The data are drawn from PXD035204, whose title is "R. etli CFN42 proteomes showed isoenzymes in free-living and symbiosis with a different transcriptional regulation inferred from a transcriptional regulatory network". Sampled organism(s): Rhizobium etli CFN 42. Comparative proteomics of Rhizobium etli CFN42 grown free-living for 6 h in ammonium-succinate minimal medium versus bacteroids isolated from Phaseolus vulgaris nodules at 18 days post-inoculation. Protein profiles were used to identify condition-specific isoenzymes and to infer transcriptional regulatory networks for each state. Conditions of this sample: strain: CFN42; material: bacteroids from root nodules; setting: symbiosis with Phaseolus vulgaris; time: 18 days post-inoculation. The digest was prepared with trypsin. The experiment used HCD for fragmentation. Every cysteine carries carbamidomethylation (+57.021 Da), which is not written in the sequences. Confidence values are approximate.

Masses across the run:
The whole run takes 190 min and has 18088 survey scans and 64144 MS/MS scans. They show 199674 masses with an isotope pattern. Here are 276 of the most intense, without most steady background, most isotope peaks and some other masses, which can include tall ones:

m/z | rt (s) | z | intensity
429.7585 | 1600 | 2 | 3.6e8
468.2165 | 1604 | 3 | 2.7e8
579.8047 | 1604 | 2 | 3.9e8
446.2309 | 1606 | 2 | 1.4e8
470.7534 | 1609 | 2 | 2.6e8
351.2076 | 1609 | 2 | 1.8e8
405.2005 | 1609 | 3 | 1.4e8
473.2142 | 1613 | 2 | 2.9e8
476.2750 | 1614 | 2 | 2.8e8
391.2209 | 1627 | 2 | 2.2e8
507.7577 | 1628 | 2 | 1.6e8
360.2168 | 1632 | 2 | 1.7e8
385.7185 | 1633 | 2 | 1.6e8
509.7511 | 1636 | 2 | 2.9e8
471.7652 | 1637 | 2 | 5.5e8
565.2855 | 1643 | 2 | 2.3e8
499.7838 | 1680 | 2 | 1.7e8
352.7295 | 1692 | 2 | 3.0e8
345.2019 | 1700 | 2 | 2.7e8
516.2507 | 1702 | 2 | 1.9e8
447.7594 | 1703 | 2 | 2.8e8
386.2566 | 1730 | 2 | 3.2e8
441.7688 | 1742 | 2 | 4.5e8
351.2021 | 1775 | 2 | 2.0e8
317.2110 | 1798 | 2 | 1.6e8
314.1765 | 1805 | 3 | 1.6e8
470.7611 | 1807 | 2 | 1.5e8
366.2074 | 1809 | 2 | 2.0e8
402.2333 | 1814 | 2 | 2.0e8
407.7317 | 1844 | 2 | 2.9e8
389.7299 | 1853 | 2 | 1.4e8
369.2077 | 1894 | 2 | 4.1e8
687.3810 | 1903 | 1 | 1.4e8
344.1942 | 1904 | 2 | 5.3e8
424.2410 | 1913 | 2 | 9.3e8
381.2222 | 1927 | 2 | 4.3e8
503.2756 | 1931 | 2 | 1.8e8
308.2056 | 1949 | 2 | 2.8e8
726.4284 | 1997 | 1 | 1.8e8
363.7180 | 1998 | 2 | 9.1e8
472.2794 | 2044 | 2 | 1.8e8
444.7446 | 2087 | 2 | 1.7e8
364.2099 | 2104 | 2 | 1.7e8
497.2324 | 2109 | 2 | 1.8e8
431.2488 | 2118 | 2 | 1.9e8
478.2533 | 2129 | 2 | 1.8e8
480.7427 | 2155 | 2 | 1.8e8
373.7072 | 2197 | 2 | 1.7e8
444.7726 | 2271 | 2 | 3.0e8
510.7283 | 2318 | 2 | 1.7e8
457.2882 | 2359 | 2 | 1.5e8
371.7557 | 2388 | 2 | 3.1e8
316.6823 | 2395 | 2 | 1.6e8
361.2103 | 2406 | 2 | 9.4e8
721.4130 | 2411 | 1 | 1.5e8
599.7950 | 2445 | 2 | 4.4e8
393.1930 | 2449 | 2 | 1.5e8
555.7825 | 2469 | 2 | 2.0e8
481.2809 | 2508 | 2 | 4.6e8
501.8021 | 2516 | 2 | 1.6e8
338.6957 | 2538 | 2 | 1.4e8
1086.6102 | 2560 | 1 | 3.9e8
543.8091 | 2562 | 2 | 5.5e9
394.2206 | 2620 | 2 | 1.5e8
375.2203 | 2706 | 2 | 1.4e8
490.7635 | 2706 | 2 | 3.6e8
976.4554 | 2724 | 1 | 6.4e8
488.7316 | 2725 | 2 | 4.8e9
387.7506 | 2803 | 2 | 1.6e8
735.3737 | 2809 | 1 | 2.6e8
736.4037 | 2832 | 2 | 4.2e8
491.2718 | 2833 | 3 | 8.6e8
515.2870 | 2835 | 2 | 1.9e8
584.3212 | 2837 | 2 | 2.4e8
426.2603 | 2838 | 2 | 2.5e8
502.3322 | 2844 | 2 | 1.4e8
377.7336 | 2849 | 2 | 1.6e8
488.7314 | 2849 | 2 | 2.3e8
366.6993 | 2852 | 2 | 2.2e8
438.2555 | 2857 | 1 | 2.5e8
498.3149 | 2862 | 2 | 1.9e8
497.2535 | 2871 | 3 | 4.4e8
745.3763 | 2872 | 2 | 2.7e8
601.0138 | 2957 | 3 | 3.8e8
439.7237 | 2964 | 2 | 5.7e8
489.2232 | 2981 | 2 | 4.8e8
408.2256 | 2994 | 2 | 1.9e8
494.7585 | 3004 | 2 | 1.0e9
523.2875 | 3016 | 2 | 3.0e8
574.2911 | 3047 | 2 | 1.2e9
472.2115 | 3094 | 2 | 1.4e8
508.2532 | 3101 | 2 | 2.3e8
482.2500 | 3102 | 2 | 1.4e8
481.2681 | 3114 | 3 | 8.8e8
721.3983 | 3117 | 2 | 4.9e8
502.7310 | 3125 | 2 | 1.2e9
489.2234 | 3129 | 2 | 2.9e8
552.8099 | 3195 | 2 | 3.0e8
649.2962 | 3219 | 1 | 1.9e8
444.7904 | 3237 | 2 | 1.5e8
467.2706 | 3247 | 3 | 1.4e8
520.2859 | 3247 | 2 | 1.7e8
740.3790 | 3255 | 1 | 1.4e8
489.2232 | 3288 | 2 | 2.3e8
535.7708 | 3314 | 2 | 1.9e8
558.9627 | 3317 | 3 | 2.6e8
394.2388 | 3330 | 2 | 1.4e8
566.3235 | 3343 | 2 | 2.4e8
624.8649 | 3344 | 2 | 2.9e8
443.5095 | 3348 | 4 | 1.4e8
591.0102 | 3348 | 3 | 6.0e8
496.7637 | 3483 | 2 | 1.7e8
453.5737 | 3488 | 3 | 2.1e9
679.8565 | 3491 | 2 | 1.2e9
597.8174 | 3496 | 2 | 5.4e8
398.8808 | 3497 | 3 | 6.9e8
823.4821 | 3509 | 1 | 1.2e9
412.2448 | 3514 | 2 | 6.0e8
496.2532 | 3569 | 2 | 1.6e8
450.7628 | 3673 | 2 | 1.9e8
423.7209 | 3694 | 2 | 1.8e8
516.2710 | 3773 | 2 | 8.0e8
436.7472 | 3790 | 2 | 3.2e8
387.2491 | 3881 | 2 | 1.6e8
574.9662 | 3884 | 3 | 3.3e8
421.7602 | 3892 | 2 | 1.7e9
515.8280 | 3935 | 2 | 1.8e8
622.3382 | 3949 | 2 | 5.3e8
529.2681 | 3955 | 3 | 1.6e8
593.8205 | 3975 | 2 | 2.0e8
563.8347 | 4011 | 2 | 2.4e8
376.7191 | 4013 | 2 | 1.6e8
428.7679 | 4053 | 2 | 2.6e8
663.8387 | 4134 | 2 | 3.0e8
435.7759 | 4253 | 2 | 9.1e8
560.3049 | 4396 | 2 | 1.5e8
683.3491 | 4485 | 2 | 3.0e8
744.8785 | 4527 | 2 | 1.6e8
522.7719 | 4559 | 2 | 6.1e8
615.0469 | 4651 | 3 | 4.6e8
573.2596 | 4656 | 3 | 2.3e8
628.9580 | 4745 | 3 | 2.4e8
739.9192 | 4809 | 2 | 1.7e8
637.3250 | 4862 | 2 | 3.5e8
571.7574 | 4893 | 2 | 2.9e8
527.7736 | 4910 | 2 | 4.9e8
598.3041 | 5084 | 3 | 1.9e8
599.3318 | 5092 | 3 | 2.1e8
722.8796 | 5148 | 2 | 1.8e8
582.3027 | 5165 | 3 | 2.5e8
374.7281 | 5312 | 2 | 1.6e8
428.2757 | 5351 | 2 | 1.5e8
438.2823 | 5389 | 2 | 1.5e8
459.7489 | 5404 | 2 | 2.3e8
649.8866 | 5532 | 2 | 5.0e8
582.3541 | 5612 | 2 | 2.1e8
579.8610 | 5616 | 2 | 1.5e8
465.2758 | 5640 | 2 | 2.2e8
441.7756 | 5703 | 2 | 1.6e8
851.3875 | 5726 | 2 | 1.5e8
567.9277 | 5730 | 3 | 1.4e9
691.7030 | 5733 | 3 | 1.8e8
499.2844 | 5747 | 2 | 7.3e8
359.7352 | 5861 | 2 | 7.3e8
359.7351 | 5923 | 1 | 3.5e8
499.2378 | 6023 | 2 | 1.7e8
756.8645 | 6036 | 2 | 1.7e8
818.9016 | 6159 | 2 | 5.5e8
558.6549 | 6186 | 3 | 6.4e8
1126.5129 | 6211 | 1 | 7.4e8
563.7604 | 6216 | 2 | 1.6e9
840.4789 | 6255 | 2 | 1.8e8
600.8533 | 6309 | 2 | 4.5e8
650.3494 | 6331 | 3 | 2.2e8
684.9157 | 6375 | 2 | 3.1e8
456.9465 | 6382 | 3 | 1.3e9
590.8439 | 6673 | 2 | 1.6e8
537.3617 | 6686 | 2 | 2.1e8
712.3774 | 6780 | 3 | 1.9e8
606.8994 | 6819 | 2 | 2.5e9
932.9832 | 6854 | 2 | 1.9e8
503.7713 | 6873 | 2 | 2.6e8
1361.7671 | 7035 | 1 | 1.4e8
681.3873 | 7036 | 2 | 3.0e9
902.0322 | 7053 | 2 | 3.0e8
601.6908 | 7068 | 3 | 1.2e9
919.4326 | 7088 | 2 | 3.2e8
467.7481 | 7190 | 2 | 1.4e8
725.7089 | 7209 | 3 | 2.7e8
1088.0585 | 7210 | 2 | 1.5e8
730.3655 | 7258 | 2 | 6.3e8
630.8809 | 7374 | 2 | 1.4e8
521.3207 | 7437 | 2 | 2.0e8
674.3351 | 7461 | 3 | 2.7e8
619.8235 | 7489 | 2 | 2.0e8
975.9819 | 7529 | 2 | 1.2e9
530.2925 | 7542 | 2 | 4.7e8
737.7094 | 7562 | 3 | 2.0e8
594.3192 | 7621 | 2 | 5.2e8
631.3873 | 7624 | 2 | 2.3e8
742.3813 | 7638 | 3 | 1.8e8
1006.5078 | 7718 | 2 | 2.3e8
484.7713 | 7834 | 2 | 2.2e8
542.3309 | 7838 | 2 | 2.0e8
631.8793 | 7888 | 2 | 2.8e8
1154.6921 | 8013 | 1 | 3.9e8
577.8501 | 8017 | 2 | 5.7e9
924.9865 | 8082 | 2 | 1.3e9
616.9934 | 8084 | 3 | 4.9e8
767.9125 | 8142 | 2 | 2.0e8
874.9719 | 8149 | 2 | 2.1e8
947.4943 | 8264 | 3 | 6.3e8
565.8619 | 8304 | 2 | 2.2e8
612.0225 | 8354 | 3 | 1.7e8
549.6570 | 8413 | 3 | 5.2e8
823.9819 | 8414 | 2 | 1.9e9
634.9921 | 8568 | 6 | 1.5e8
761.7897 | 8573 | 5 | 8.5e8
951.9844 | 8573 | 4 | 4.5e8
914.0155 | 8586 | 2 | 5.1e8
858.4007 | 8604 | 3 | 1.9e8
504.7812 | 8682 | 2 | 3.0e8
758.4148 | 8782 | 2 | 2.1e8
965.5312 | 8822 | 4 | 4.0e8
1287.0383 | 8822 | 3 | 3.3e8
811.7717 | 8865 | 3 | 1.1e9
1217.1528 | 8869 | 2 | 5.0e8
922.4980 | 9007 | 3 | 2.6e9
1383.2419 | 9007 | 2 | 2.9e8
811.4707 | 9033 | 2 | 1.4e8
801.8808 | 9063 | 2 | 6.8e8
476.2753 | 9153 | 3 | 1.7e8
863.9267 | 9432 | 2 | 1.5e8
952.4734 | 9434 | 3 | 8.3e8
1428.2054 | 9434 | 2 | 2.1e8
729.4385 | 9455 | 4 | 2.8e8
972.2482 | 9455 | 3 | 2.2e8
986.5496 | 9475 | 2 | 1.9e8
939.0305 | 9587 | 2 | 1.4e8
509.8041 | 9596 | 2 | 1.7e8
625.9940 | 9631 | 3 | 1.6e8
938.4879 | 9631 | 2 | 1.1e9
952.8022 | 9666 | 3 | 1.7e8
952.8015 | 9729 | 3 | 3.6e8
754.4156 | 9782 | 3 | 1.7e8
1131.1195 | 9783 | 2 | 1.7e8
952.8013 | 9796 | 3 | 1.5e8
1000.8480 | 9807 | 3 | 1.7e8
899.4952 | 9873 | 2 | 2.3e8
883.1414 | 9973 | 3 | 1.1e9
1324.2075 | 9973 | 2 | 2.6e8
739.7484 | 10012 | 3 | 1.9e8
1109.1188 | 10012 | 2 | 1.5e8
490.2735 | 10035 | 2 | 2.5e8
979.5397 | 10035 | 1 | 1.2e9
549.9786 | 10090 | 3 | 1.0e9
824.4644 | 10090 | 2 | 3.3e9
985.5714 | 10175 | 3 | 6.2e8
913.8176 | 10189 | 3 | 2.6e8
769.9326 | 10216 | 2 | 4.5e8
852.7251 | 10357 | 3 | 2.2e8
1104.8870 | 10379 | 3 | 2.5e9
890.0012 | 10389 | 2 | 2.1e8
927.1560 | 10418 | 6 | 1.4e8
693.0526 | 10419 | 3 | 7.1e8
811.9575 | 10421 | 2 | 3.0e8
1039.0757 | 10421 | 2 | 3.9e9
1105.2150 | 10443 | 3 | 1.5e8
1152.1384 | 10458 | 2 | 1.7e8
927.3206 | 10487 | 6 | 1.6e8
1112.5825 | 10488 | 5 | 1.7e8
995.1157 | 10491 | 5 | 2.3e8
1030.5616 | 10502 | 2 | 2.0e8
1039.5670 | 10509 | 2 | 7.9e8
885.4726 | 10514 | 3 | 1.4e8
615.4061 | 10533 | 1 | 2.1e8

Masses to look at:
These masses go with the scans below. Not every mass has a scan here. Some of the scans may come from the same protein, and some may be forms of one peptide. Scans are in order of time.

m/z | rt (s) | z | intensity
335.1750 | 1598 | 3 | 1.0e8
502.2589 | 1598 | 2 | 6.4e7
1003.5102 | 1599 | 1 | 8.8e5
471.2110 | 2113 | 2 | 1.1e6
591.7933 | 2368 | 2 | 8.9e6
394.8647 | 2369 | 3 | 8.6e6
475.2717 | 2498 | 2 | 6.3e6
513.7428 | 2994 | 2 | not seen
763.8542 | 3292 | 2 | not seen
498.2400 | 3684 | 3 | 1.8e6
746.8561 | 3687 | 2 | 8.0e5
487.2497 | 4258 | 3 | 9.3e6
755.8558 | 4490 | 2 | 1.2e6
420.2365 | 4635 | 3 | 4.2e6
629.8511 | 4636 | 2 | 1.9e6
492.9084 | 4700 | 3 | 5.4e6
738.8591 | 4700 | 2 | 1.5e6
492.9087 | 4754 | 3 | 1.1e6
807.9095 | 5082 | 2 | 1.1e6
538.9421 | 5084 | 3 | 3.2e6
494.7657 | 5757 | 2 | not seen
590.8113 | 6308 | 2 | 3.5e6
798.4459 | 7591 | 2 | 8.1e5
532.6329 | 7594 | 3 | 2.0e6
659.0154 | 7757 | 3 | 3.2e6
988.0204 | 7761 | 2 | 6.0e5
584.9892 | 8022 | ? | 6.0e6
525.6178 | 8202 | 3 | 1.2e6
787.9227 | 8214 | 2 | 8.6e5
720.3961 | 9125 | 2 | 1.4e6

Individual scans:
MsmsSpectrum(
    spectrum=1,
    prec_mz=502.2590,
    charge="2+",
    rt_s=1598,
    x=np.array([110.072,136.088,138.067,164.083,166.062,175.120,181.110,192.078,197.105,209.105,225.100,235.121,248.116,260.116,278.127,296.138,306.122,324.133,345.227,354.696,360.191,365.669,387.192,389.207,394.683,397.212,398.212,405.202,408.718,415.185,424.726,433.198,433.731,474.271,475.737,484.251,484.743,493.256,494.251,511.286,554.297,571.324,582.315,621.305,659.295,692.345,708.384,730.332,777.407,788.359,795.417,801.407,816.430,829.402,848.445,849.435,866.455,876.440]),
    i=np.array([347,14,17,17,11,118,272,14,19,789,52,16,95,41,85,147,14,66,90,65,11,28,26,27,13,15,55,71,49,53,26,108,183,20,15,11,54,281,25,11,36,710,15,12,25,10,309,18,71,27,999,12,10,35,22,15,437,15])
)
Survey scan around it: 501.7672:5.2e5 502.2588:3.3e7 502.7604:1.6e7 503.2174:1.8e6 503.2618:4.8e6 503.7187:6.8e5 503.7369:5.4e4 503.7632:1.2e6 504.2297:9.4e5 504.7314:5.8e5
Proposed peptides: {"HASHPEAVR": 0.99}
Source protein: 4-deoxy-L-threo-5-hexosulose-uronate ketol-isomerase (kduI, Q2K139)
Ion assignments: y1 = 175.12; y3 = 345.23; y4 = 474.27; y5 = 571.32; y6 = 708.38; y6 2+ = 354.70; y7 = 795.42; y7 2+ = 398.21; y8 = 866.46; y8 2+ = 433.73; b2 = 209.11; b3 = 296.14; b4 = 433.20; b6 = 659.30; b7 = 730.33; b7 2+ = 365.67; b8 = 829.40; y5-NH3 = 554.30; y7-H2O = 777.41; y7-H2O 2+ = 389.21; y8-H2O = 848.45; y8-NH3 = 849.44; y8-H2O 2+ = 424.73; b3-H2O = 278.13; b4-H2O = 415.19; a2 = 181.11; a4 = 405.20; a8 = 801.41; p-H2O 2+ = 493.26; int. SH-CO = 197.11; int. SH = 225.10; int. HP = 235.12; int. PEAV = 397.21; imm(H) = 110.07

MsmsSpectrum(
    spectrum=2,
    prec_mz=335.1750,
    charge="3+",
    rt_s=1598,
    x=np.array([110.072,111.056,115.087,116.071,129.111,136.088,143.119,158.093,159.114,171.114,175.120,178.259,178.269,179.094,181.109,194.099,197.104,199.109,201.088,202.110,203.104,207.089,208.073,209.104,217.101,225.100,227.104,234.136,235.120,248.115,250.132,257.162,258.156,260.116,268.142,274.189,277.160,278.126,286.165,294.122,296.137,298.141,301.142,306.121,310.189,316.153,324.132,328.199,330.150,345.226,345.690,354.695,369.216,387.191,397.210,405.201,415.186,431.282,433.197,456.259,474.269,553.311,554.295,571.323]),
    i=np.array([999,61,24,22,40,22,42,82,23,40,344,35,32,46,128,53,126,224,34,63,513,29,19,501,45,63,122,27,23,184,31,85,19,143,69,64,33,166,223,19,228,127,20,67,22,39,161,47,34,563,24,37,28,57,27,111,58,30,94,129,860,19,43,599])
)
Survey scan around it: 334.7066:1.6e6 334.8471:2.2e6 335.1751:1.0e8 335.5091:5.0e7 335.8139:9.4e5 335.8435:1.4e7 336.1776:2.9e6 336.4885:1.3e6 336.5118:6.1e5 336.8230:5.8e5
The same neutral mass as scan 1, at another charge and at about the same time. The peaks in common include scan 1's b2, b3, b4, y1, y3, y4, y5 and y6 2+.
Proposed peptides: {"HASHPEAVR": 0.99}
Source protein: 4-deoxy-L-threo-5-hexosulose-uronate ketol-isomerase (kduI, Q2K139)
Ion assignments: y1 = 175.12; y2 = 274.19; y3 = 345.23; y4 = 474.27; y5 = 571.32; y5 2+ = 286.17; y6 2+ = 354.70; b2 = 209.10; b3 = 296.14; b4 = 433.20; b4 2+ = 217.10; b6 2+ = 330.15; y1-NH3 = 158.09; y2-NH3 = 257.16; y3-NH3 = 328.20; y4-H2O = 456.26; y5-H2O = 553.31; y5-NH3 = 554.30; y5-H2O 2+ = 277.16; y6-H2O 2+ = 345.69; b3-H2O = 278.13; b4-H2O = 415.19; a2 = 181.11; a3 = 268.14; a4 = 405.20; int. AV-CO = 143.12; int. AV = 171.11; int. SH-CO = 197.10; int. PE-CO = 199.11; int. EA = 201.09; int. SH-H2O = 207.09; int. SH = 225.10; int. PE = 227.10; int. HP = 235.12; int. PEA = 298.14; int. PEAV = 397.21; imm(H) = 110.07

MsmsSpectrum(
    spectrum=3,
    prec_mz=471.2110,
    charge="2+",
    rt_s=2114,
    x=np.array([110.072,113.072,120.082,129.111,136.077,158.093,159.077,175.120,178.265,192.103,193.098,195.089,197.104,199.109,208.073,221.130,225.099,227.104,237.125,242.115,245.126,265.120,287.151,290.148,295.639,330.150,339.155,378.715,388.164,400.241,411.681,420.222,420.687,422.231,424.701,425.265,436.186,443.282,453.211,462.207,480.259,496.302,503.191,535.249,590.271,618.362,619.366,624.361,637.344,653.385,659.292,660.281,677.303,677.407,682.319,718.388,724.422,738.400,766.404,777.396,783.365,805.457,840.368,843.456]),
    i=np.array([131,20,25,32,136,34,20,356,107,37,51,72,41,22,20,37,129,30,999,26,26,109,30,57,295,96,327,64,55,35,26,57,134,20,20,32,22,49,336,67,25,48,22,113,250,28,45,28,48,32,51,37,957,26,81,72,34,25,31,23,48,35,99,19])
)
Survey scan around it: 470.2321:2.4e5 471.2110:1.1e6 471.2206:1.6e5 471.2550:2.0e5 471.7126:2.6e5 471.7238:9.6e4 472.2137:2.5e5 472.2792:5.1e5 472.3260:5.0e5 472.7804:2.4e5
Proposed peptides: {"TYSHYDR": 0.99}
Source protein: 4-deoxy-L-threo-5-hexosulose-uronate ketol-isomerase (kduI, Q2K139)
Ion assignments: y1 = 175.12; y2 = 290.15; y3 = 453.21; y4 = 590.27; y4 2+ = 295.64; y5 = 677.30; y5 2+ = 339.16; y6 = 840.37; y6 2+ = 420.69; b2 = 265.12; y1-NH3 = 158.09; y3-NH3 = 436.19; y5-H2O = 659.29; y5-NH3 = 660.28; y5-H2O 2+ = 330.15; y6-H2O 2+ = 411.68; a2 = 237.13; p-H2O 2+ = 462.21; int. SH-CO = 197.10; int. SH = 225.10; int. YSH = 388.16; int. SHYD = 503.19; imm(H) = 110.07; imm(Y) = 136.08

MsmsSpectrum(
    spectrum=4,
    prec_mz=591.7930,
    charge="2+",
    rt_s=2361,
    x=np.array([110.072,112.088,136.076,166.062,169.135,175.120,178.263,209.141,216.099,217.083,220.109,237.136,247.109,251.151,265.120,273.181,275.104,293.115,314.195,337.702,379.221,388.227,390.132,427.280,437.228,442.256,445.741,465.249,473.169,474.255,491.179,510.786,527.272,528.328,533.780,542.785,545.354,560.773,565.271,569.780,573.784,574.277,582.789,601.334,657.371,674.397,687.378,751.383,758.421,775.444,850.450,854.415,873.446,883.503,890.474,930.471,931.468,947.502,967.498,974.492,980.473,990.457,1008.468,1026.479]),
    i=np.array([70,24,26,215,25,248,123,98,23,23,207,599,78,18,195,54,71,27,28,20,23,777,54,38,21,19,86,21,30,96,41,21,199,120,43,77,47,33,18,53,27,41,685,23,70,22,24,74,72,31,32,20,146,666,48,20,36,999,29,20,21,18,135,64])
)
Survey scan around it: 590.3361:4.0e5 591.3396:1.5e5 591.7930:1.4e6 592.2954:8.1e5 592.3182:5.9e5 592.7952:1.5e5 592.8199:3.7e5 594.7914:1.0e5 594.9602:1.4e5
Proposed peptides: {"EYDTETLRR": 0.99}
Source protein: 4-deoxy-L-threo-5-hexosulose-uronate ketol-isomerase (kduI, Q2K139)
Ion assignments: y1 = 175.12; y4 = 545.35; y4 2+ = 273.18; y5 = 674.40; y5 2+ = 337.70; y6 = 775.44; y6 2+ = 388.23; y7 = 890.47; y7 2+ = 445.74; y8 2+ = 527.27; b2 = 293.12; b8 = 1008.47; y2-NH3 = 314.20; y3-NH3 = 427.28; y4-NH3 = 528.33; y5-NH3 = 657.37; y6-NH3 = 758.42; y6-H2O 2+ = 379.22; y7-NH3 = 873.45; y7-NH3 2+ = 437.23; b2-H2O = 275.10; b3-H2O = 390.13; b4-H2O = 491.18; b8-H2O = 990.46; a2 = 265.12; a8 = 980.47; p-H2O 2+ = 582.79; int. DT = 217.08; imm(R-NH3) = 112.09; imm(Y) = 136.08

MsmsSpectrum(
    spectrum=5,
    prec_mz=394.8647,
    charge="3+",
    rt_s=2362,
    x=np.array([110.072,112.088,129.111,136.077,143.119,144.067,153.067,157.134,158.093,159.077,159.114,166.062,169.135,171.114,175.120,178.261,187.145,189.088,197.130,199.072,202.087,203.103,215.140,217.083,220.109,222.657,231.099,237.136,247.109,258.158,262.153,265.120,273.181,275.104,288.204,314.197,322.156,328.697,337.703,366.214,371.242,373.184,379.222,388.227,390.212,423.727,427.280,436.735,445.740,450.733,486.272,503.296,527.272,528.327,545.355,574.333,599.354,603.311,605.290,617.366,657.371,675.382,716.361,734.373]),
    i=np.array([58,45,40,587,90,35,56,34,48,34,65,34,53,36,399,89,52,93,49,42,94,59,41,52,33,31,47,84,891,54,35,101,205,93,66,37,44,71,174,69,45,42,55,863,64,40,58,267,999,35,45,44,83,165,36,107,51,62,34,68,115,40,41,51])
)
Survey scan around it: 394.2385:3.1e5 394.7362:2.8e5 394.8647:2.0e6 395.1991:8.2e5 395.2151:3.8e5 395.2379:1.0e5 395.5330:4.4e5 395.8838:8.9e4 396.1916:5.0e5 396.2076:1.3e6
The same neutral mass as scan 4, at another charge and at about the same time. The peaks in common include scan 4's y1, y4, y4 2+, y5 2+, y6 2+, y7 2+ and y8 2+.
Proposed peptides: {"EYDTETLRR": 0.99}
Source protein: 4-deoxy-L-threo-5-hexosulose-uronate ketol-isomerase (kduI, Q2K139)
Ion assignments: y1 = 175.12; y3 2+ = 222.66; y4 = 545.36; y4 2+ = 273.18; y5 2+ = 337.70; y6 2+ = 388.23; y7 2+ = 445.74; y8 2+ = 527.27; y1-NH3 = 158.09; y2-NH3 = 314.20; y3-NH3 = 427.28; y4-NH3 = 528.33; y5-NH3 = 657.37; y5-H2O 2+ = 328.70; y6-H2O 2+ = 379.22; y7-H2O 2+ = 436.74; b2-H2O = 275.10; a2 = 265.12; int. TL-CO = 187.15; int. DT-CO = 189.09; int. TL-H2O = 197.13; int. DT-H2O = 199.07; int. TE-CO = 203.10; int. TL = 215.14; int. DT = 217.08; int. TE = 231.10; int. TLR = 371.24; imm(R-NH3) = 112.09; imm(Y) = 136.08

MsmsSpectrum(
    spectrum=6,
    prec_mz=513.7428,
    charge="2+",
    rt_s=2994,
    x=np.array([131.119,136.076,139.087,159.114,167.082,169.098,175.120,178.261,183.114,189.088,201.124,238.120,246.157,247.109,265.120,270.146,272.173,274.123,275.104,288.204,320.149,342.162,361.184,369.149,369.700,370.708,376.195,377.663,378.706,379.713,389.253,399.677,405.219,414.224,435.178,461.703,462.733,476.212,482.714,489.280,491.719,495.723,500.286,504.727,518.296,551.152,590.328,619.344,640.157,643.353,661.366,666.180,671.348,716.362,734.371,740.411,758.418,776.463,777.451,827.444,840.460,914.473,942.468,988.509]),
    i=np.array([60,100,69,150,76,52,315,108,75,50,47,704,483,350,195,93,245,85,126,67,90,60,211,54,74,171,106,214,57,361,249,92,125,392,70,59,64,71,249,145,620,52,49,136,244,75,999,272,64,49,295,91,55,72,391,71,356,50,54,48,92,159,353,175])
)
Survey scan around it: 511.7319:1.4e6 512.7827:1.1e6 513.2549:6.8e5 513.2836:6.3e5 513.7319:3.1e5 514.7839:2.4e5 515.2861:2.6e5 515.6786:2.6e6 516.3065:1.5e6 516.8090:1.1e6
Against scan 4, this peptide measures about 156.10 Da lighter. Shared peaks include that scan's y1. Shifted by that mass: that scan's y4 to 389.25 (y3 here), y5 to 518.30 (y4 here), y6 to 619.34 (y5 here), y7 to 734.37 (y6 here).
Proposed peptides: {"EYDTETLR": 0.99}
Source protein: 4-deoxy-L-threo-5-hexosulose-uronate ketol-isomerase (kduI, Q2K139)
Ion assignments: y1 = 175.12; y2 = 288.20; y3 = 389.25; y4 = 518.30; y5 = 619.34; y6 = 734.37; y4-H2O = 500.29; y6-H2O = 716.36; b2-H2O = 275.10; a2 = 265.12; imm(Y) = 136.08

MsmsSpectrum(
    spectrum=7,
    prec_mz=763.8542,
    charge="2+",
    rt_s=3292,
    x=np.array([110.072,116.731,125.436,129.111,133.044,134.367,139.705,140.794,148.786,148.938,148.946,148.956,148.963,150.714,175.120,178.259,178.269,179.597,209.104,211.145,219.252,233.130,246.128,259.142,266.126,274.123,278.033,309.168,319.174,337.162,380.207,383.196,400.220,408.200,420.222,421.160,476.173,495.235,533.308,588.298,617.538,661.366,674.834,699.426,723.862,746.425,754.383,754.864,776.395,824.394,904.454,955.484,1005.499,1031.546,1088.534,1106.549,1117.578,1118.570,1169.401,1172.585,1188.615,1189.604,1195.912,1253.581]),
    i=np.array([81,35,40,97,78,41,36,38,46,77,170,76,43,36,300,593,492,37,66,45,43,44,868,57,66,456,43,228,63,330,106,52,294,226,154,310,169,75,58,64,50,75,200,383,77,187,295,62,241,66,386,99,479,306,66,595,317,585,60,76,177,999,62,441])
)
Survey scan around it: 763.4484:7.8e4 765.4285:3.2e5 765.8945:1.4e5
Proposed peptides: {"CIM[Oxidation]TTQDQLTGSR": 0.99}
Source protein: Hypothetical conserved protein (RHE_CH01396, Q2KAD7)
Ion assignments: y1 = 175.12; y3 = 319.17; y4 = 420.22; y5 = 533.31; y6 = 661.37; y7 = 776.40; y8 = 904.45; y9 = 1005.50; y10 = 1106.55; y11 = 1253.58; b2 = 274.12; b3 = 421.16; y10-H2O = 1088.53; y12-H2O 2+ = 674.83; a1 = 133.04; a2 = 246.13; int. QLTG = 400.22
Apparently also in the isolation window: AAGHASSEIICGPVR, charge 2, m/z 762.89; its peaks: b4 = 337.16; b5 = 408.20; b6 = 495.24; y5 = 588.30; b9 = 824.39; y10 = 1117.58; y11 = 1188.62

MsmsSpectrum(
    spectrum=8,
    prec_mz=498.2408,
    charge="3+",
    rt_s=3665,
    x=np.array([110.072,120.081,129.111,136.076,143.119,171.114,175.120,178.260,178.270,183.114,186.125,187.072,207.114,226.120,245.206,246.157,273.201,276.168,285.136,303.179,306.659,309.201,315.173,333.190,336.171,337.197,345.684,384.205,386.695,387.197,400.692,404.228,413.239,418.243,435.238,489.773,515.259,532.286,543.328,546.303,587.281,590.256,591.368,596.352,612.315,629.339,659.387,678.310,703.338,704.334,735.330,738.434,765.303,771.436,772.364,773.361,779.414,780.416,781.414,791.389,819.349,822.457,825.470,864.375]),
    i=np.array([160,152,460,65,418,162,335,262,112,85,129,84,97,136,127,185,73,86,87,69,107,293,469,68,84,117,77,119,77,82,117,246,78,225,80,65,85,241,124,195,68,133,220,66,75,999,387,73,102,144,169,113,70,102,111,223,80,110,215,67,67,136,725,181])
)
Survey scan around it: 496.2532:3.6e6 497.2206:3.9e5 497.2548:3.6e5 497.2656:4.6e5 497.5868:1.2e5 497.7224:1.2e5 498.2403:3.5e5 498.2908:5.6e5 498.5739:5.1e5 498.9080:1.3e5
Proposed peptides: {"VFHFM[Oxidation]GEPQQTR": 0.99}
Source protein: 4-deoxy-L-threo-5-hexosulose-uronate ketol-isomerase (kduI, Q2K139)
Ion assignments: y1 = 175.12; y2 = 276.17; y3 = 404.23; y4 = 532.29; y5 = 629.34; y5 2+ = 315.17; b3 = 384.21; b5 = 678.31; b6 = 735.33; b7 = 864.38; y3-NH3 = 387.20; y4-NH3 = 515.26; y5-NH3 = 612.32; y5-NH3 2+ = 306.66; imm(H) = 110.07; imm(F) = 120.08

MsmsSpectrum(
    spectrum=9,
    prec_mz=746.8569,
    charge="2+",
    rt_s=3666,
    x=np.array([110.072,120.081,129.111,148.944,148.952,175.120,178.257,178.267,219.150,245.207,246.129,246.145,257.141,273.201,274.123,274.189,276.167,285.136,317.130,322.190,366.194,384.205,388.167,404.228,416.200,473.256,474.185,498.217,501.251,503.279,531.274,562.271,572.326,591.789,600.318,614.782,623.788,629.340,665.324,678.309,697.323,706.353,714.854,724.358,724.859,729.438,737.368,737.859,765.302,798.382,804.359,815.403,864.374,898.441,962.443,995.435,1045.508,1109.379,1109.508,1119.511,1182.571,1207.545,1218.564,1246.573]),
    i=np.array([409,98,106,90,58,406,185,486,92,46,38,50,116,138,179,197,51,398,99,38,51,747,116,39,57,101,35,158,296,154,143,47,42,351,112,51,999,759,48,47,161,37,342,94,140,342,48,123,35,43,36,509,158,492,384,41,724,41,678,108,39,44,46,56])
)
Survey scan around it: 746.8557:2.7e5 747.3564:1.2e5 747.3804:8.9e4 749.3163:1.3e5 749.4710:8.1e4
Same neutral mass as scan 8, at another charge and at about the same time. Recurring here: that scan's b3, b5, b7, y1, y2, y3 and y5.
Proposed peptides: {"VFHFM[Oxidation]GEPQQTR": 0.99}
Source protein: 4-deoxy-L-threo-5-hexosulose-uronate ketol-isomerase (kduI, Q2K139)
Ion assignments: y1 = 175.12; y2 = 276.17; y3 = 404.23; y5 = 629.34; y7 = 815.40; y8 = 962.44; y9 = 1109.51; y10 = 1246.57; y10 2+ = 623.79; y11 2+ = 697.32; b3 = 384.21; b4 = 531.27; b5 = 678.31; b7 = 864.37; y7-NH3 = 798.38; y8-CH4SO = 898.44; y9-CH4SO = 1045.51; y10-CH4SO = 1182.57; y10-CH4SO 2+ = 591.79; y10-H2O 2+ = 614.78; y11-CH4SO 2+ = 665.32; b3-H2O = 366.19; a2 = 219.15; a4 = 503.28; p-CH4SO 2+ = 714.85; p-H2O 2+ = 737.86; int. FH-CO = 257.14; int. FH = 285.14; imm(H) = 110.07; imm(F) = 120.08

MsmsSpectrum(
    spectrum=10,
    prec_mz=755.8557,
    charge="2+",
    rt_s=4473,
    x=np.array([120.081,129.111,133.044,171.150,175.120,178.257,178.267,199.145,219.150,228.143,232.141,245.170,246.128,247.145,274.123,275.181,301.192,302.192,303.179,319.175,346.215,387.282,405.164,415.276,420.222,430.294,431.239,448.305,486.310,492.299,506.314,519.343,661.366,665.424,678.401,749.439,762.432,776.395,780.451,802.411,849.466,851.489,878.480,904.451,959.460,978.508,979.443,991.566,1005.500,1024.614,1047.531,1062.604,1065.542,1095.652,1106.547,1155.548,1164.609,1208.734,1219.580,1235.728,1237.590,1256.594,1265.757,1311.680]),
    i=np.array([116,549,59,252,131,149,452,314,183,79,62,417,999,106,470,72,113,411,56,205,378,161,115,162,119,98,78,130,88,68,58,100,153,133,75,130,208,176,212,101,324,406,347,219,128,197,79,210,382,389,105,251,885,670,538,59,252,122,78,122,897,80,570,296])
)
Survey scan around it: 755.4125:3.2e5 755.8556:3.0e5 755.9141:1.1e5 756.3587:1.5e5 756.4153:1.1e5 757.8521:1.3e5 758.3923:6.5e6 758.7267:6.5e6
Against scan 7, this peptide measures about 16.00 Da lighter. Shared peaks include scan 7's y1, y3, y4, y6, y7, y8, y9 and y10. Shifted by that mass: that scan's b3 to 405.16, y11 to 1237.59.
Proposed peptides: {"CIMTTQDQLTGSR": 0.99}
Source protein: Hypothetical conserved protein (RHE_CH01396, Q2KAD7)
Ion assignments: y1 = 175.12; y3 = 319.18; y4 = 420.22; y6 = 661.37; y7 = 776.40; y8 = 904.45; y9 = 1005.50; y10 = 1106.55; y11 = 1237.59; b2 = 274.12; b3 = 405.16; y11-H2O = 1219.58; a1 = 133.04; a2 = 246.13

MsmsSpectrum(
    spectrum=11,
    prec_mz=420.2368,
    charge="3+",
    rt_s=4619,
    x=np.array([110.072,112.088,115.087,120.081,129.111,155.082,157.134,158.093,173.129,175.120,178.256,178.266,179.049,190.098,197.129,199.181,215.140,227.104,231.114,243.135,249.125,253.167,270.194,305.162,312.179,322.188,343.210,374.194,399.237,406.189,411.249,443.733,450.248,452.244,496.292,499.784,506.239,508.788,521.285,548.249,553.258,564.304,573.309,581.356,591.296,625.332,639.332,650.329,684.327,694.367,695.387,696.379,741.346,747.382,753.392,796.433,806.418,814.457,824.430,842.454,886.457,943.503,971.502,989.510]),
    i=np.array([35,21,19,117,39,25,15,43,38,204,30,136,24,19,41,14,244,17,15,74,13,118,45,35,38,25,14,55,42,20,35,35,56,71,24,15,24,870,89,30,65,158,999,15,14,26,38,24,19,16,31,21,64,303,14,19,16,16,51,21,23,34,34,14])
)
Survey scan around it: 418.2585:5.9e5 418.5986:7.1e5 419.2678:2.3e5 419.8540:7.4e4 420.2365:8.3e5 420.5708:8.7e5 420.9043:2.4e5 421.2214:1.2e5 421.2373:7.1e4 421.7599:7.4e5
Proposed peptides: {"IEIRPEAGAFR": 0.99}
Source protein: Hypothetical conserved protein (RHE_CH01396, Q2KAD7)
Ion assignments: y1 = 175.12; y2 = 322.19; y4 = 450.25; y5 = 521.29; y6 = 650.33; y7 = 747.38; y7 2+ = 374.19; y8 2+ = 452.24; y9 2+ = 508.79; y10 2+ = 573.31; b2 = 243.14; y1-NH3 = 158.09; y2-NH3 = 305.16; y8-NH3 = 886.46; y8-NH3 2+ = 443.73; y9-H2O 2+ = 499.78; y10-H2O 2+ = 564.30; a2 = 215.14; int. PE = 227.10; int. IR = 270.19; int. EIR = 399.24; int. EIRP = 496.29; imm(R-NH3) = 112.09; imm(F) = 120.08

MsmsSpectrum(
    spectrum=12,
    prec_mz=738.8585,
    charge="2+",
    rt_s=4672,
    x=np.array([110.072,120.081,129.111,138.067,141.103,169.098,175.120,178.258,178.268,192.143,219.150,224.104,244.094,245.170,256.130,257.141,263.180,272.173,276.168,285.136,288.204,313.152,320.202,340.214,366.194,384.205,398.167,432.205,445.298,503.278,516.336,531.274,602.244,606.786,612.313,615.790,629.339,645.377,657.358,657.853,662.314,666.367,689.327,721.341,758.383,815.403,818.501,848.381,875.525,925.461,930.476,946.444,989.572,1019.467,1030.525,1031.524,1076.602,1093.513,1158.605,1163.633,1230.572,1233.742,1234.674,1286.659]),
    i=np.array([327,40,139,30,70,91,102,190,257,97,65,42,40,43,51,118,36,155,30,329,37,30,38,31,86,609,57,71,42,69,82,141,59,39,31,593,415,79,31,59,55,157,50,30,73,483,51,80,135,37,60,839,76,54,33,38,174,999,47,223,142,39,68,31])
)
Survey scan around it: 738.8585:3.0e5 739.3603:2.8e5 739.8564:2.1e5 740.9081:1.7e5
Against scan 9, the neutral mass is about 16.00 Da lighter. The peaks in common include scan 9's b3, b4, y1, y2, y5 and y7. Moved by the same mass: scan 9's b5 to 662.31, b7 to 848.38, y8 to 946.44, y9 to 1093.51, y10 to 1230.57.
Proposed peptides: {"VFHFMGEPQQTR": 0.99}
Source protein: 4-deoxy-L-threo-5-hexosulose-uronate ketol-isomerase (kduI, Q2K139)
Ion assignments: y1 = 175.12; y2 = 276.17; y5 = 629.34; y6 = 758.38; y7 = 815.40; y8 = 946.44; y9 = 1093.51; y10 = 1230.57; y10 2+ = 615.79; y11 2+ = 689.33; b3 = 384.21; b4 = 531.27; b5 = 662.31; b7 = 848.38; y5-NH3 = 612.31; y10-H2O 2+ = 606.79; b3-H2O = 366.19; a2 = 219.15; a4 = 503.28; int. FH-CO = 257.14; int. FH = 285.14; int. FHF = 432.21; imm(H) = 110.07; imm(F) = 120.08

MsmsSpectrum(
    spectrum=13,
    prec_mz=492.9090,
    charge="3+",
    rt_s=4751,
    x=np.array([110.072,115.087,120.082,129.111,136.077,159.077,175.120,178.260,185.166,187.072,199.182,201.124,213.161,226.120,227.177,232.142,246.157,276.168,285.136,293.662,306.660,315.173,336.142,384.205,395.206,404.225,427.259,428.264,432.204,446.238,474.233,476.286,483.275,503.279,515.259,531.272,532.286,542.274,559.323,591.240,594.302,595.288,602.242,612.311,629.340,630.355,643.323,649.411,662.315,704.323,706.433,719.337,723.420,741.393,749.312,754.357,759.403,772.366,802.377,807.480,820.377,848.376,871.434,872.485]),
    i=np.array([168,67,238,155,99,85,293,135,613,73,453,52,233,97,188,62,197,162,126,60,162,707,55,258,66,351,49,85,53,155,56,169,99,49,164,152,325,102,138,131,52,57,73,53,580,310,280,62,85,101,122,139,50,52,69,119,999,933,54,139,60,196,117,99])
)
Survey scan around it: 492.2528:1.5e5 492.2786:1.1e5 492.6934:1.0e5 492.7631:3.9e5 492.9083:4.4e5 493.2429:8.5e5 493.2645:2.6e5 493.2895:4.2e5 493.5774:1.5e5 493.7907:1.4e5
Same neutral mass as scan 12, in a different charge state. Recurring here: that scan's b3, b4, b5, b7, y1, y2 and y5.
Proposed peptides: {"VFHFMGEPQQTR": 0.99}
Source protein: 4-deoxy-L-threo-5-hexosulose-uronate ketol-isomerase (kduI, Q2K139)
Ion assignments: y1 = 175.12; y2 = 276.17; y3 = 404.23; y4 = 532.29; y5 = 629.34; y5 2+ = 315.17; b3 = 384.21; b4 = 531.27; b5 = 662.32; b6 = 719.34; b7 = 848.38; y4-NH3 = 515.26; y5-NH3 = 612.31; y5-NH3 2+ = 306.66; a4 = 503.28; int. FMG = 336.14; int. FHF = 432.20; imm(H) = 110.07; imm(F) = 120.08
Apparently also in the isolation window: IIEAIAEAR, charge 2, m/z 493.29; its peaks: b2 = 227.18; y2 = 246.16; b4 = 427.26; y4 = 446.24; y5 = 559.32; y6 = 630.36; y7 = 759.40; y8 = 872.49

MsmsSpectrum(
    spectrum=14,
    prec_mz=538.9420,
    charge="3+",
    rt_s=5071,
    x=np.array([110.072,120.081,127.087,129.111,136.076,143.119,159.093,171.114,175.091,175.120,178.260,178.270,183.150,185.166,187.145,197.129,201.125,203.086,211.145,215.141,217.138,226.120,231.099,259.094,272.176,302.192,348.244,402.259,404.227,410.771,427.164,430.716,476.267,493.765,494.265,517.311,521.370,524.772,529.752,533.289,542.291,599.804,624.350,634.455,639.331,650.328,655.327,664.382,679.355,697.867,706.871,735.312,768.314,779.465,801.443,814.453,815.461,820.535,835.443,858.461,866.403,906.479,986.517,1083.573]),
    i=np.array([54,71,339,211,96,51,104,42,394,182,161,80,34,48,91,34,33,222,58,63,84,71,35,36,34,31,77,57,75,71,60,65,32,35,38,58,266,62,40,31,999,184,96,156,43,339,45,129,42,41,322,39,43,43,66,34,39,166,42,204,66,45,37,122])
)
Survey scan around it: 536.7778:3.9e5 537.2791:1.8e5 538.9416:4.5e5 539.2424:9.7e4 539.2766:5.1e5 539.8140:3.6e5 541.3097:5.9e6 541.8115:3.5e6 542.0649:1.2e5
Proposed peptides: {"AMITDPQGHFITQR": 0.99}
Source protein: Hypothetical conserved protein (RHE_CH01396, Q2KAD7)
Ion assignments: y1 = 175.12; y3 = 404.23; y4 = 517.31; y5 = 664.38; y6 = 801.44; y7 = 858.46; y8 = 986.52; y8 2+ = 493.77; y9 = 1083.57; y9 2+ = 542.29; y10 2+ = 599.80; y11 2+ = 650.33; y12 2+ = 706.87; b2 = 203.09; y9-H2O 2+ = 533.29; y12-H2O 2+ = 697.87; a2 = 175.09; int. IT-CO = 187.15; int. IT-H2O = 197.13; int. IT = 215.14; int. PQ = 226.12; imm(H) = 110.07; imm(F) = 120.08; y8 2+ M+1 = 494.27

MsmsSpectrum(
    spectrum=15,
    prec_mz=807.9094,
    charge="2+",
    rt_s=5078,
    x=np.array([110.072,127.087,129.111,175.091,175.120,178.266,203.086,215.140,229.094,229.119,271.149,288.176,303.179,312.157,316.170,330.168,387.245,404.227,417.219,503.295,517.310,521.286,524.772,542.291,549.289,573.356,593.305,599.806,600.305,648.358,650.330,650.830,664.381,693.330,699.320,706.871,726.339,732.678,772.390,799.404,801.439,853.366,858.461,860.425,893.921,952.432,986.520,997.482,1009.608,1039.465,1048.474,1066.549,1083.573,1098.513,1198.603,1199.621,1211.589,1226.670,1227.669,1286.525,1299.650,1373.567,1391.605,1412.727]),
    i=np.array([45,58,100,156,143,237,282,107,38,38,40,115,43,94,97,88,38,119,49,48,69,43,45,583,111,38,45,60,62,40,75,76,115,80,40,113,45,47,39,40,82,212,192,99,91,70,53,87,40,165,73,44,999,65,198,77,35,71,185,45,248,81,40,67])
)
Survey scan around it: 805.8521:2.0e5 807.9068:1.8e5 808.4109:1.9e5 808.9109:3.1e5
Same neutral mass as scan 14, in a different charge state and at about the same time. Recurring here: scan 14's y6, y7, y8, y9, y9 2+, y10 2+, y11 2+ and y12 2+.
Proposed peptides: {"AMITDPQGHFITQR": 0.99}
Source protein: Hypothetical conserved protein (RHE_CH01396, Q2KAD7)
Ion assignments: y1 = 175.12; y2 = 303.18; y3 = 404.23; y4 = 517.31; y5 = 664.38; y6 = 801.44; y7 = 858.46; y8 = 986.52; y9 = 1083.57; y9 2+ = 542.29; y10 = 1198.60; y10 2+ = 599.81; y11 = 1299.65; y11 2+ = 650.33; y12 = 1412.73; y12 2+ = 706.87; y13 2+ = 772.39; b2 = 203.09; b3 = 316.17; b4 = 417.22; b10 = 1098.51; b11 = 1211.59; y9-NH3 = 1066.55; a2 = 175.09; a3 = 288.18; p-NH3 2+ = 799.40; int. IT = 215.14; imm(H) = 110.07; y10 2+ M+1 = 600.31; y11 2+ M+1 = 650.83
Apparently also in the isolation window: EISSCSVCGDFQAR, charge 2, m/z 808.35; its peaks: b3 = 330.17; y4 = 521.29; y6 = 693.33; y7 = 853.37; y8 = 952.43; y9 = 1039.47; y11 = 1286.53; y12 = 1373.57

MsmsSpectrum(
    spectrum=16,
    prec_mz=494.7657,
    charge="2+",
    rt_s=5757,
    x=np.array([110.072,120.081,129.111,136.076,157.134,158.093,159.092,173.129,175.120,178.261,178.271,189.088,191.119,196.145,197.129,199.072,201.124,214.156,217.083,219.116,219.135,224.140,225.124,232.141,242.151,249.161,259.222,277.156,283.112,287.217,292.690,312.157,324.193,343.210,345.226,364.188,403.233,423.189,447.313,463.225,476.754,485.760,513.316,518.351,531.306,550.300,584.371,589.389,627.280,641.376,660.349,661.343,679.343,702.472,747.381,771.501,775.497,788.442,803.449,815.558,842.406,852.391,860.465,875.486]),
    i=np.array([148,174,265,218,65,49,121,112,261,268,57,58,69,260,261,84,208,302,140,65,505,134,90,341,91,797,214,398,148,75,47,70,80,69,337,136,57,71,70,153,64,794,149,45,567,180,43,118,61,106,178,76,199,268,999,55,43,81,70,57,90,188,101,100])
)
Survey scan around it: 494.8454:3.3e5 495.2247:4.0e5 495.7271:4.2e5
Proposed peptides: {"QLSEWLGR": 0.99}
Source protein: Hypothetical conserved protein (RHE_CH01396, Q2KAD7)
Ion assignments: y1 = 175.12; y2 = 232.14; y3 = 345.23; y4 = 531.31; y5 = 660.35; y6 = 747.38; y7 = 860.47; b2 = 242.15; y1-NH3 = 158.09; b2-H2O = 224.14; b2-NH3 = 225.12; b3-NH3 = 312.16; b5-NH3 = 627.28; a2 = 214.16; p-H2O 2+ = 485.76; imm(W) = 159.09

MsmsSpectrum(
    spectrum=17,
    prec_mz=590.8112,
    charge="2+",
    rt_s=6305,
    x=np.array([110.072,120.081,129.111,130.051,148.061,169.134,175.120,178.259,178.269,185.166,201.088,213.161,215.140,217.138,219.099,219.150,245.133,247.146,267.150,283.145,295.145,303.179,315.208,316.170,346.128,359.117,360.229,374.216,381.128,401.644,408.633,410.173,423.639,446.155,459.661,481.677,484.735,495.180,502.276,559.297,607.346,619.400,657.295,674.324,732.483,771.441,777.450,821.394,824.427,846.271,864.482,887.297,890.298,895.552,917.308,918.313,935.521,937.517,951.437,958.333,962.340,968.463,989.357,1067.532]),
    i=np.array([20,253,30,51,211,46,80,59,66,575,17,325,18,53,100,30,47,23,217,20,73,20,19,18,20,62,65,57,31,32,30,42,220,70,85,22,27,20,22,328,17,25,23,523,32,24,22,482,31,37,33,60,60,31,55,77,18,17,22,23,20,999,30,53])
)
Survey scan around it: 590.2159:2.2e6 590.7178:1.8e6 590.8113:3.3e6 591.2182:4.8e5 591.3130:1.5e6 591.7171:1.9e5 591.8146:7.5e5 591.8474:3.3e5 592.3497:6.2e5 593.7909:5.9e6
Proposed peptides: {"LVFFDGQAQR": 0.99}
Source protein: Hypothetical conserved protein (RHE_CH01396, Q2KAD7)
Ion assignments: y1 = 175.12; y2 = 303.18; y3 = 374.22; y4 = 502.28; y5 = 559.30; y6 = 674.32; y7 = 821.39; y8 = 968.46; y8 2+ = 484.74; y9 = 1067.53; b2 = 213.16; b3 = 360.23; y6-NH3 = 657.30; y8-NH3 = 951.44; a2 = 185.17; int. VF-CO = 219.15; int. VF = 247.15; int. FF-CO = 267.15; int. FF = 295.15; int. FFD = 410.17; imm(F) = 120.08

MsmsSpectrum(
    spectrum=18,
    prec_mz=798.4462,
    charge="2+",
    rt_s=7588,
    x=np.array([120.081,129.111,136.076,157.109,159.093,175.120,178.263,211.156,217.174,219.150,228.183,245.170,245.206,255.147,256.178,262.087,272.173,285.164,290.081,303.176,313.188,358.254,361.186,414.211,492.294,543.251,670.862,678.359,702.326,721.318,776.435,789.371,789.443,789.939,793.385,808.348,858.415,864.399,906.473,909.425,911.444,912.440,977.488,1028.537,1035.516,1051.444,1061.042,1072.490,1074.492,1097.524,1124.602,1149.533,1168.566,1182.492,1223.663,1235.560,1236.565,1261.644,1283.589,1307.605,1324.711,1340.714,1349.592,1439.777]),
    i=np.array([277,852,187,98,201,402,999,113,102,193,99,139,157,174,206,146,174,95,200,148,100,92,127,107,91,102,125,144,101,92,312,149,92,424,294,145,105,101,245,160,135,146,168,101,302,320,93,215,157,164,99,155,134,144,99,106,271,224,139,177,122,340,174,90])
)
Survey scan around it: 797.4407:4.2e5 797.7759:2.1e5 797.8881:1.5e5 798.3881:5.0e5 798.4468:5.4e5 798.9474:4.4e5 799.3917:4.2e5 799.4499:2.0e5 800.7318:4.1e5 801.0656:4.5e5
Proposed peptides: {"RVPGPLFGWNVTPR": 0.90}
Source protein: Hypothetical conserved protein (RHE_CH01396, Q2KAD7)
Ion assignments: y1 = 175.12; y2 = 272.17; y12 = 1340.71; y12 2+ = 670.86; y13 = 1439.78; b2 = 256.18; b10 = 1124.60; b11 = 1223.66; b12 = 1324.71; y1-H2O = 157.11; y2-NH3 = 255.15; a2 = 228.18; p-H2O 2+ = 789.44; p-NH3 2+ = 789.94; imm(F) = 120.08; imm(W) = 159.09

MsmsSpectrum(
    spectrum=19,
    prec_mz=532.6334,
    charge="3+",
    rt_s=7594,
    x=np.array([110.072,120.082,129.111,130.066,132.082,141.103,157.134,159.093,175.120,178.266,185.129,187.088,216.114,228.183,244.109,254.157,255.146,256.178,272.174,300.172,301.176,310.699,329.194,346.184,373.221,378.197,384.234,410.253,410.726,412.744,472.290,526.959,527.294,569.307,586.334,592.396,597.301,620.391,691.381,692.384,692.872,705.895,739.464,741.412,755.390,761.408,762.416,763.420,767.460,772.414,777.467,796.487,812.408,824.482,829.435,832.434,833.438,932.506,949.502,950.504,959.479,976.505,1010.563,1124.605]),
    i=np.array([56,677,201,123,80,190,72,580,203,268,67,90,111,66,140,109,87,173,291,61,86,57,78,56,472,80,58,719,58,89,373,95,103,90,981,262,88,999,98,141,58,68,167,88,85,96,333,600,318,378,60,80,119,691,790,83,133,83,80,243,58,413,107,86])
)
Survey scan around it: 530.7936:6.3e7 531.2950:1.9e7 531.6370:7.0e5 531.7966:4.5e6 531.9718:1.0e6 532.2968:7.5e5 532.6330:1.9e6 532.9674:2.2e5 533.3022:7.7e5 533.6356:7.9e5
The same neutral mass as scan 18, at another charge and at about the same time. Recurring here: that scan's b2, b10, y1 and y2.
Proposed peptides: {"RVPGPLFGWNVTPR": 0.99}
Source protein: Hypothetical conserved protein (RHE_CH01396, Q2KAD7)
Ion assignments: y1 = 175.12; y2 = 272.17; y3 = 373.22; y4 = 472.29; y5 = 586.33; y6 = 772.41; y7 = 829.44; y8 = 976.51; b2 = 256.18; b4 = 410.25; b5 2+ = 254.16; b6 = 620.39; b6 2+ = 310.70; b7 = 767.46; b7 2+ = 384.23; b8 = 824.48; b8 2+ = 412.74; b9 = 1010.56; b10 = 1124.61; y2-NH3 = 255.15; y5-NH3 = 569.31; y6-NH3 = 755.39; y6-NH3 2+ = 378.20; y7-NH3 = 812.41; y8-NH3 = 959.48; a2 = 228.18; a6 = 592.40; a7 = 739.46; a8 = 796.49; p-NH3 3+ = 526.96; int. GW-CO = 216.11; int. GW = 244.11; imm(F) = 120.08; imm(W) = 159.09; p-NH3 3+ M+1 = 527.29

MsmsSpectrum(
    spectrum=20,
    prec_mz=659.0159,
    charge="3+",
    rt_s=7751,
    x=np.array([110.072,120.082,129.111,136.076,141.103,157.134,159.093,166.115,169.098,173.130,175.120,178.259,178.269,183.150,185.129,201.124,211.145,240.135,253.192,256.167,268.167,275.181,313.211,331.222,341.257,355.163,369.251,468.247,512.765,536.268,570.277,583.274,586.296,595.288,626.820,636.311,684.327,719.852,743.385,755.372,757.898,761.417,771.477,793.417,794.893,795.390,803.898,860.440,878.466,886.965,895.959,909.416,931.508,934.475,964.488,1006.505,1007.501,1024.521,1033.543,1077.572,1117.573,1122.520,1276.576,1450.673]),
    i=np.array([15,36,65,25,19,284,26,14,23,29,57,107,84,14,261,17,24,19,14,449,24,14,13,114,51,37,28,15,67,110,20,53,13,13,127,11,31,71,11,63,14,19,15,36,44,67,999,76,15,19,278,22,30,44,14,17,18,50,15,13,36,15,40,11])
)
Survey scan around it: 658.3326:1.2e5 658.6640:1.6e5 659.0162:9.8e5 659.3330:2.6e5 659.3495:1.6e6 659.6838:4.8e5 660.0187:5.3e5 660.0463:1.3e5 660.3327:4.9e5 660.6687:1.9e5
Proposed peptides: {"AIALPAADIDTYGLSGDRR": 0.99}
Source protein: Hypothetical conserved protein (RHE_CH01396, Q2KAD7)
Ion assignments: y1 = 175.12; y2 = 331.22; y2 2+ = 166.12; y9 = 1024.52; y9 2+ = 512.77; y10 2+ = 570.28; y11 2+ = 626.82; y12 2+ = 684.33; y13 2+ = 719.85; y14 2+ = 755.37; y15 2+ = 803.90; y16 2+ = 860.44; y17 2+ = 895.96; b2 = 185.13; b3 = 256.17; b4 = 369.25; y2-H2O = 313.21; y7-NH3 = 743.39; y9-H2O = 1006.51; y9-NH3 = 1007.50; y10-NH3 = 1122.52; y15-H2O 2+ = 794.89; y15-NH3 2+ = 795.39; a2 = 157.13; a4 = 341.26; int. PA-CO = 141.10; int. PA = 169.10; int. LS-CO = 173.13; int. LP-CO = 183.15; int. LS = 201.12; int. LP = 211.15; int. PAA = 240.14; int. PAAD = 355.16; int. PAADI = 468.25; int. PAADID = 583.27; imm(Y) = 136.08

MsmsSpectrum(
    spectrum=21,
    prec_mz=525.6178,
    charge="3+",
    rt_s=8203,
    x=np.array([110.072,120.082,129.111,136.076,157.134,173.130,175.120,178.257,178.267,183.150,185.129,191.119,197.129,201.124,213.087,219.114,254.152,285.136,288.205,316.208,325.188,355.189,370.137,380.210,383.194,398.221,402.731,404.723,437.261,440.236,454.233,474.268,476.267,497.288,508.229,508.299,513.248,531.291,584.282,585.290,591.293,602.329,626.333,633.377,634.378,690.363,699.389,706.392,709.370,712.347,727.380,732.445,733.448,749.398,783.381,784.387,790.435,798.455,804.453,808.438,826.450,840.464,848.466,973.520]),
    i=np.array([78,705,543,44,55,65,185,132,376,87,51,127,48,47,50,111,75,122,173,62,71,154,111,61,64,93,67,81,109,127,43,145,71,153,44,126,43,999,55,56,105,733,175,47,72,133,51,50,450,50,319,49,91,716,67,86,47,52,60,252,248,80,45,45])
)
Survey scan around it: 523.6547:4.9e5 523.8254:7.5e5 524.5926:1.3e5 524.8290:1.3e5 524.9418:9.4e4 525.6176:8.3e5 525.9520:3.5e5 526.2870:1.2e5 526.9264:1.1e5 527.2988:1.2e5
Proposed peptides: {"HFLVETVFAGGEIR": 0.99}
Source protein: 4-deoxy-L-threo-5-hexosulose-uronate ketol-isomerase (kduI, Q2K139)
Ion assignments: y1 = 175.12; y2 = 288.21; y4 = 474.27; y5 = 531.29; y6 = 602.33; y7 = 749.40; y8 = 848.47; b2 = 285.14; b3 = 398.22; b4 = 497.29; b5 = 626.33; b6 = 727.38; b7 = 826.45; b8 = 973.52; b3-H2O = 380.21; b6-H2O = 709.37; b6-H2O 2+ = 355.19; b7-H2O = 808.44; b7-H2O 2+ = 404.72; a6 = 699.39; a7 = 798.46; int. TV-CO = 173.13; int. FA-CO = 191.12; int. TV = 201.12; int. FA = 219.11; imm(H) = 110.07; imm(F) = 120.08
Apparently also in the isolation window: HEFVAQAVVDGLMR, charge 3, m/z 524.61; its peaks: y4 = 476.27; b4 = 513.25; b5 = 584.28; y5 = 591.29; y6 = 690.36; b6 = 712.35; b7 = 783.38

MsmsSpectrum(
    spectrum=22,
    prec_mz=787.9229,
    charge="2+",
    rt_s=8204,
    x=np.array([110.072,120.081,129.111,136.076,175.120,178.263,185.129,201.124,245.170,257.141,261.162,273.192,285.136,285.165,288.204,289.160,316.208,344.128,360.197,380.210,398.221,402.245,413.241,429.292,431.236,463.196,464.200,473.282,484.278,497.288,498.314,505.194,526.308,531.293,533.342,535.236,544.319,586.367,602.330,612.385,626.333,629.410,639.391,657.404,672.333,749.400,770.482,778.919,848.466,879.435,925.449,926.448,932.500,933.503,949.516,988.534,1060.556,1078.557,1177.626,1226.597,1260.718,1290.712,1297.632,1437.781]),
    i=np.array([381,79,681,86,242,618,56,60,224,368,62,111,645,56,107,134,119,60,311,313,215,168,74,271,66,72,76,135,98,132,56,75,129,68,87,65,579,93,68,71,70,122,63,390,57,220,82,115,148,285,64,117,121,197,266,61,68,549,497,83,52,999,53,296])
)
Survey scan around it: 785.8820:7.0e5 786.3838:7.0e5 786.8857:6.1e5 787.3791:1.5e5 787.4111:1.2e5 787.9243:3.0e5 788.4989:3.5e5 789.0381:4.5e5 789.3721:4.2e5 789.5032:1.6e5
The same neutral mass as scan 21, at another charge and at about the same time. Shared peaks include scan 21's b4, b5, y1, y2, y5, y6, y7 and y8.
Proposed peptides: {"HFLVETVFAGGEIR": 0.99}
Source protein: 4-deoxy-L-threo-5-hexosulose-uronate ketol-isomerase (kduI, Q2K139)
Ion assignments: y1 = 175.12; y2 = 288.20; y5 = 531.29; y6 = 602.33; y7 = 749.40; y8 = 848.47; y9 = 949.52; y10 = 1078.56; y11 = 1177.63; y12 = 1290.71; y13 = 1437.78; b2 = 285.14; b3 = 398.22; b4 = 497.29; b5 = 626.33; y10-H2O = 1060.56; b3-H2O = 380.21; a2 = 257.14; p-H2O 2+ = 778.92; int. TV = 201.12; int. FL = 261.16; imm(H) = 110.07; imm(F) = 120.08

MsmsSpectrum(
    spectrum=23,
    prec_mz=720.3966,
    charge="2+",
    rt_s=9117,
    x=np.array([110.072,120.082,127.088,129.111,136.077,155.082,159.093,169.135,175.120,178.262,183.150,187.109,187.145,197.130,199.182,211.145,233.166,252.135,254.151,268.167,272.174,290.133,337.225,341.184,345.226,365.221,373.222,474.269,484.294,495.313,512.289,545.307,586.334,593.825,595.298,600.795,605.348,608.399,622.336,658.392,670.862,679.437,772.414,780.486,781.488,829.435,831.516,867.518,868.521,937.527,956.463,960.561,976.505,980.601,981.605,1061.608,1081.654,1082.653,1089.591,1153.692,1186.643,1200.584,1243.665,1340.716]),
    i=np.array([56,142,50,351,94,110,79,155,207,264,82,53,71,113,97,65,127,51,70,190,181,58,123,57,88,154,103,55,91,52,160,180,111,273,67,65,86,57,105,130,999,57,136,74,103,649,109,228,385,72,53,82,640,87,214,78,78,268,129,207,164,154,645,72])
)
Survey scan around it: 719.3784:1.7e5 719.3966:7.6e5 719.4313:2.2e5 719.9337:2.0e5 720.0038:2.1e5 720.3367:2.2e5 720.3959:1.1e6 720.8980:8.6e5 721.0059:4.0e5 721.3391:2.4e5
Against scan 18, the neutral mass is about 156.10 Da lighter. Recurring here: that scan's y1, y2, y12 and y12 2+.
Proposed peptides: {"VPGPLFGWNVTPR": 0.99}
Source protein: Hypothetical conserved protein (RHE_CH01396, Q2KAD7)
Ion assignments: y1 = 175.12; y2 = 272.17; y3 = 373.22; y5 = 586.33; y6 = 772.41; y7 = 829.44; y8 = 976.51; y9 = 1089.59; y10 = 1186.64; y10 2+ = 593.83; y11 = 1243.67; y11 2+ = 622.34; y12 = 1340.72; y12 2+ = 670.86; b2 = 197.13; b3 = 254.15; a2 = 169.14; int. PG-CO = 127.09; int. PG = 155.08; int. PL-CO = 183.15; int. PL = 211.15; int. PGP = 252.14; int. GPL = 268.17; int. PGPL = 365.22; int. PGPLF = 512.29; imm(F) = 120.08; imm(W) = 159.09

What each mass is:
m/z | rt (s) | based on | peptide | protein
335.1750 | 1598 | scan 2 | HASHPEAVR | kduI
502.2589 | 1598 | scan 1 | HASHPEAVR | kduI
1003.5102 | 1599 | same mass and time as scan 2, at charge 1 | HASHPEAVR | kduI
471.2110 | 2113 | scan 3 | TYSHYDR | kduI
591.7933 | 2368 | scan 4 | EYDTETLRR | kduI
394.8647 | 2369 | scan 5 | EYDTETLRR | kduI
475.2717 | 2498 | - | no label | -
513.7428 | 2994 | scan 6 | EYDTETLR | kduI
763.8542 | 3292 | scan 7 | CIM[Oxidation]TTQDQLTGSR | Hypothetical conserved protein (Q2KAD7)
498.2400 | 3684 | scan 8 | VFHFM[Oxidation]GEPQQTR | kduI
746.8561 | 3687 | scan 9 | VFHFM[Oxidation]GEPQQTR | kduI
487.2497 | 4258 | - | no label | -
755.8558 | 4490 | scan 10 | CIMTTQDQLTGSR | Hypothetical conserved protein (Q2KAD7)
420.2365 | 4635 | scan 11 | IEIRPEAGAFR | Hypothetical conserved protein (Q2KAD7)
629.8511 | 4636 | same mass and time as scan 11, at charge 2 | IEIRPEAGAFR | Hypothetical conserved protein (Q2KAD7)
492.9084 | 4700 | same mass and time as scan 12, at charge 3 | VFHFMGEPQQTR | kduI
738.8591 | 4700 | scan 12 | VFHFMGEPQQTR | kduI
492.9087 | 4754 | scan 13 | VFHFMGEPQQTR | kduI
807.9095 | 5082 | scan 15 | AMITDPQGHFITQR | Hypothetical conserved protein (Q2KAD7)
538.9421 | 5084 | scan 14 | AMITDPQGHFITQR | Hypothetical conserved protein (Q2KAD7)
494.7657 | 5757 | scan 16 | QLSEWLGR | Hypothetical conserved protein (Q2KAD7)
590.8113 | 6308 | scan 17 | LVFFDGQAQR | Hypothetical conserved protein (Q2KAD7)
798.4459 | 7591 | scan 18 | RVPGPLFGWNVTPR | Hypothetical conserved protein (Q2KAD7)
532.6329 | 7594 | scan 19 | RVPGPLFGWNVTPR | Hypothetical conserved protein (Q2KAD7)
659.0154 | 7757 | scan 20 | AIALPAADIDTYGLSGDRR | Hypothetical conserved protein (Q2KAD7)
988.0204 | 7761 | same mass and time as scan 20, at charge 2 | AIALPAADIDTYGLSGDRR | Hypothetical conserved protein (Q2KAD7)
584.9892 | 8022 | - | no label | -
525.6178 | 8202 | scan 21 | HFLVETVFAGGEIR | kduI
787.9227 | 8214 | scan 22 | HFLVETVFAGGEIR | kduI
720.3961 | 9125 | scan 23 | VPGPLFGWNVTPR | Hypothetical conserved protein (Q2KAD7)

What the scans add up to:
- Scans 1, 2, 3, 4, 5, 6, 8, 9, 12, 13, 21 and 22: 6 peptides of 4-deoxy-L-threo-5-hexosulose-uronate ketol-isomerase (kduI, Q2K139). These scans cover residues 7-38, 40-46 and 216-227 of its 278 residues.
- Scans 7, 10, 11, 14, 15, 16, 17, 18, 19, 20 and 23: 8 peptides of Hypothetical conserved protein (RHE_CH01396, Q2KAD7). These scans cover residues 16-48, 56-66, 107-114, 118-127, 212-224 and 243-256 of its 285 residues.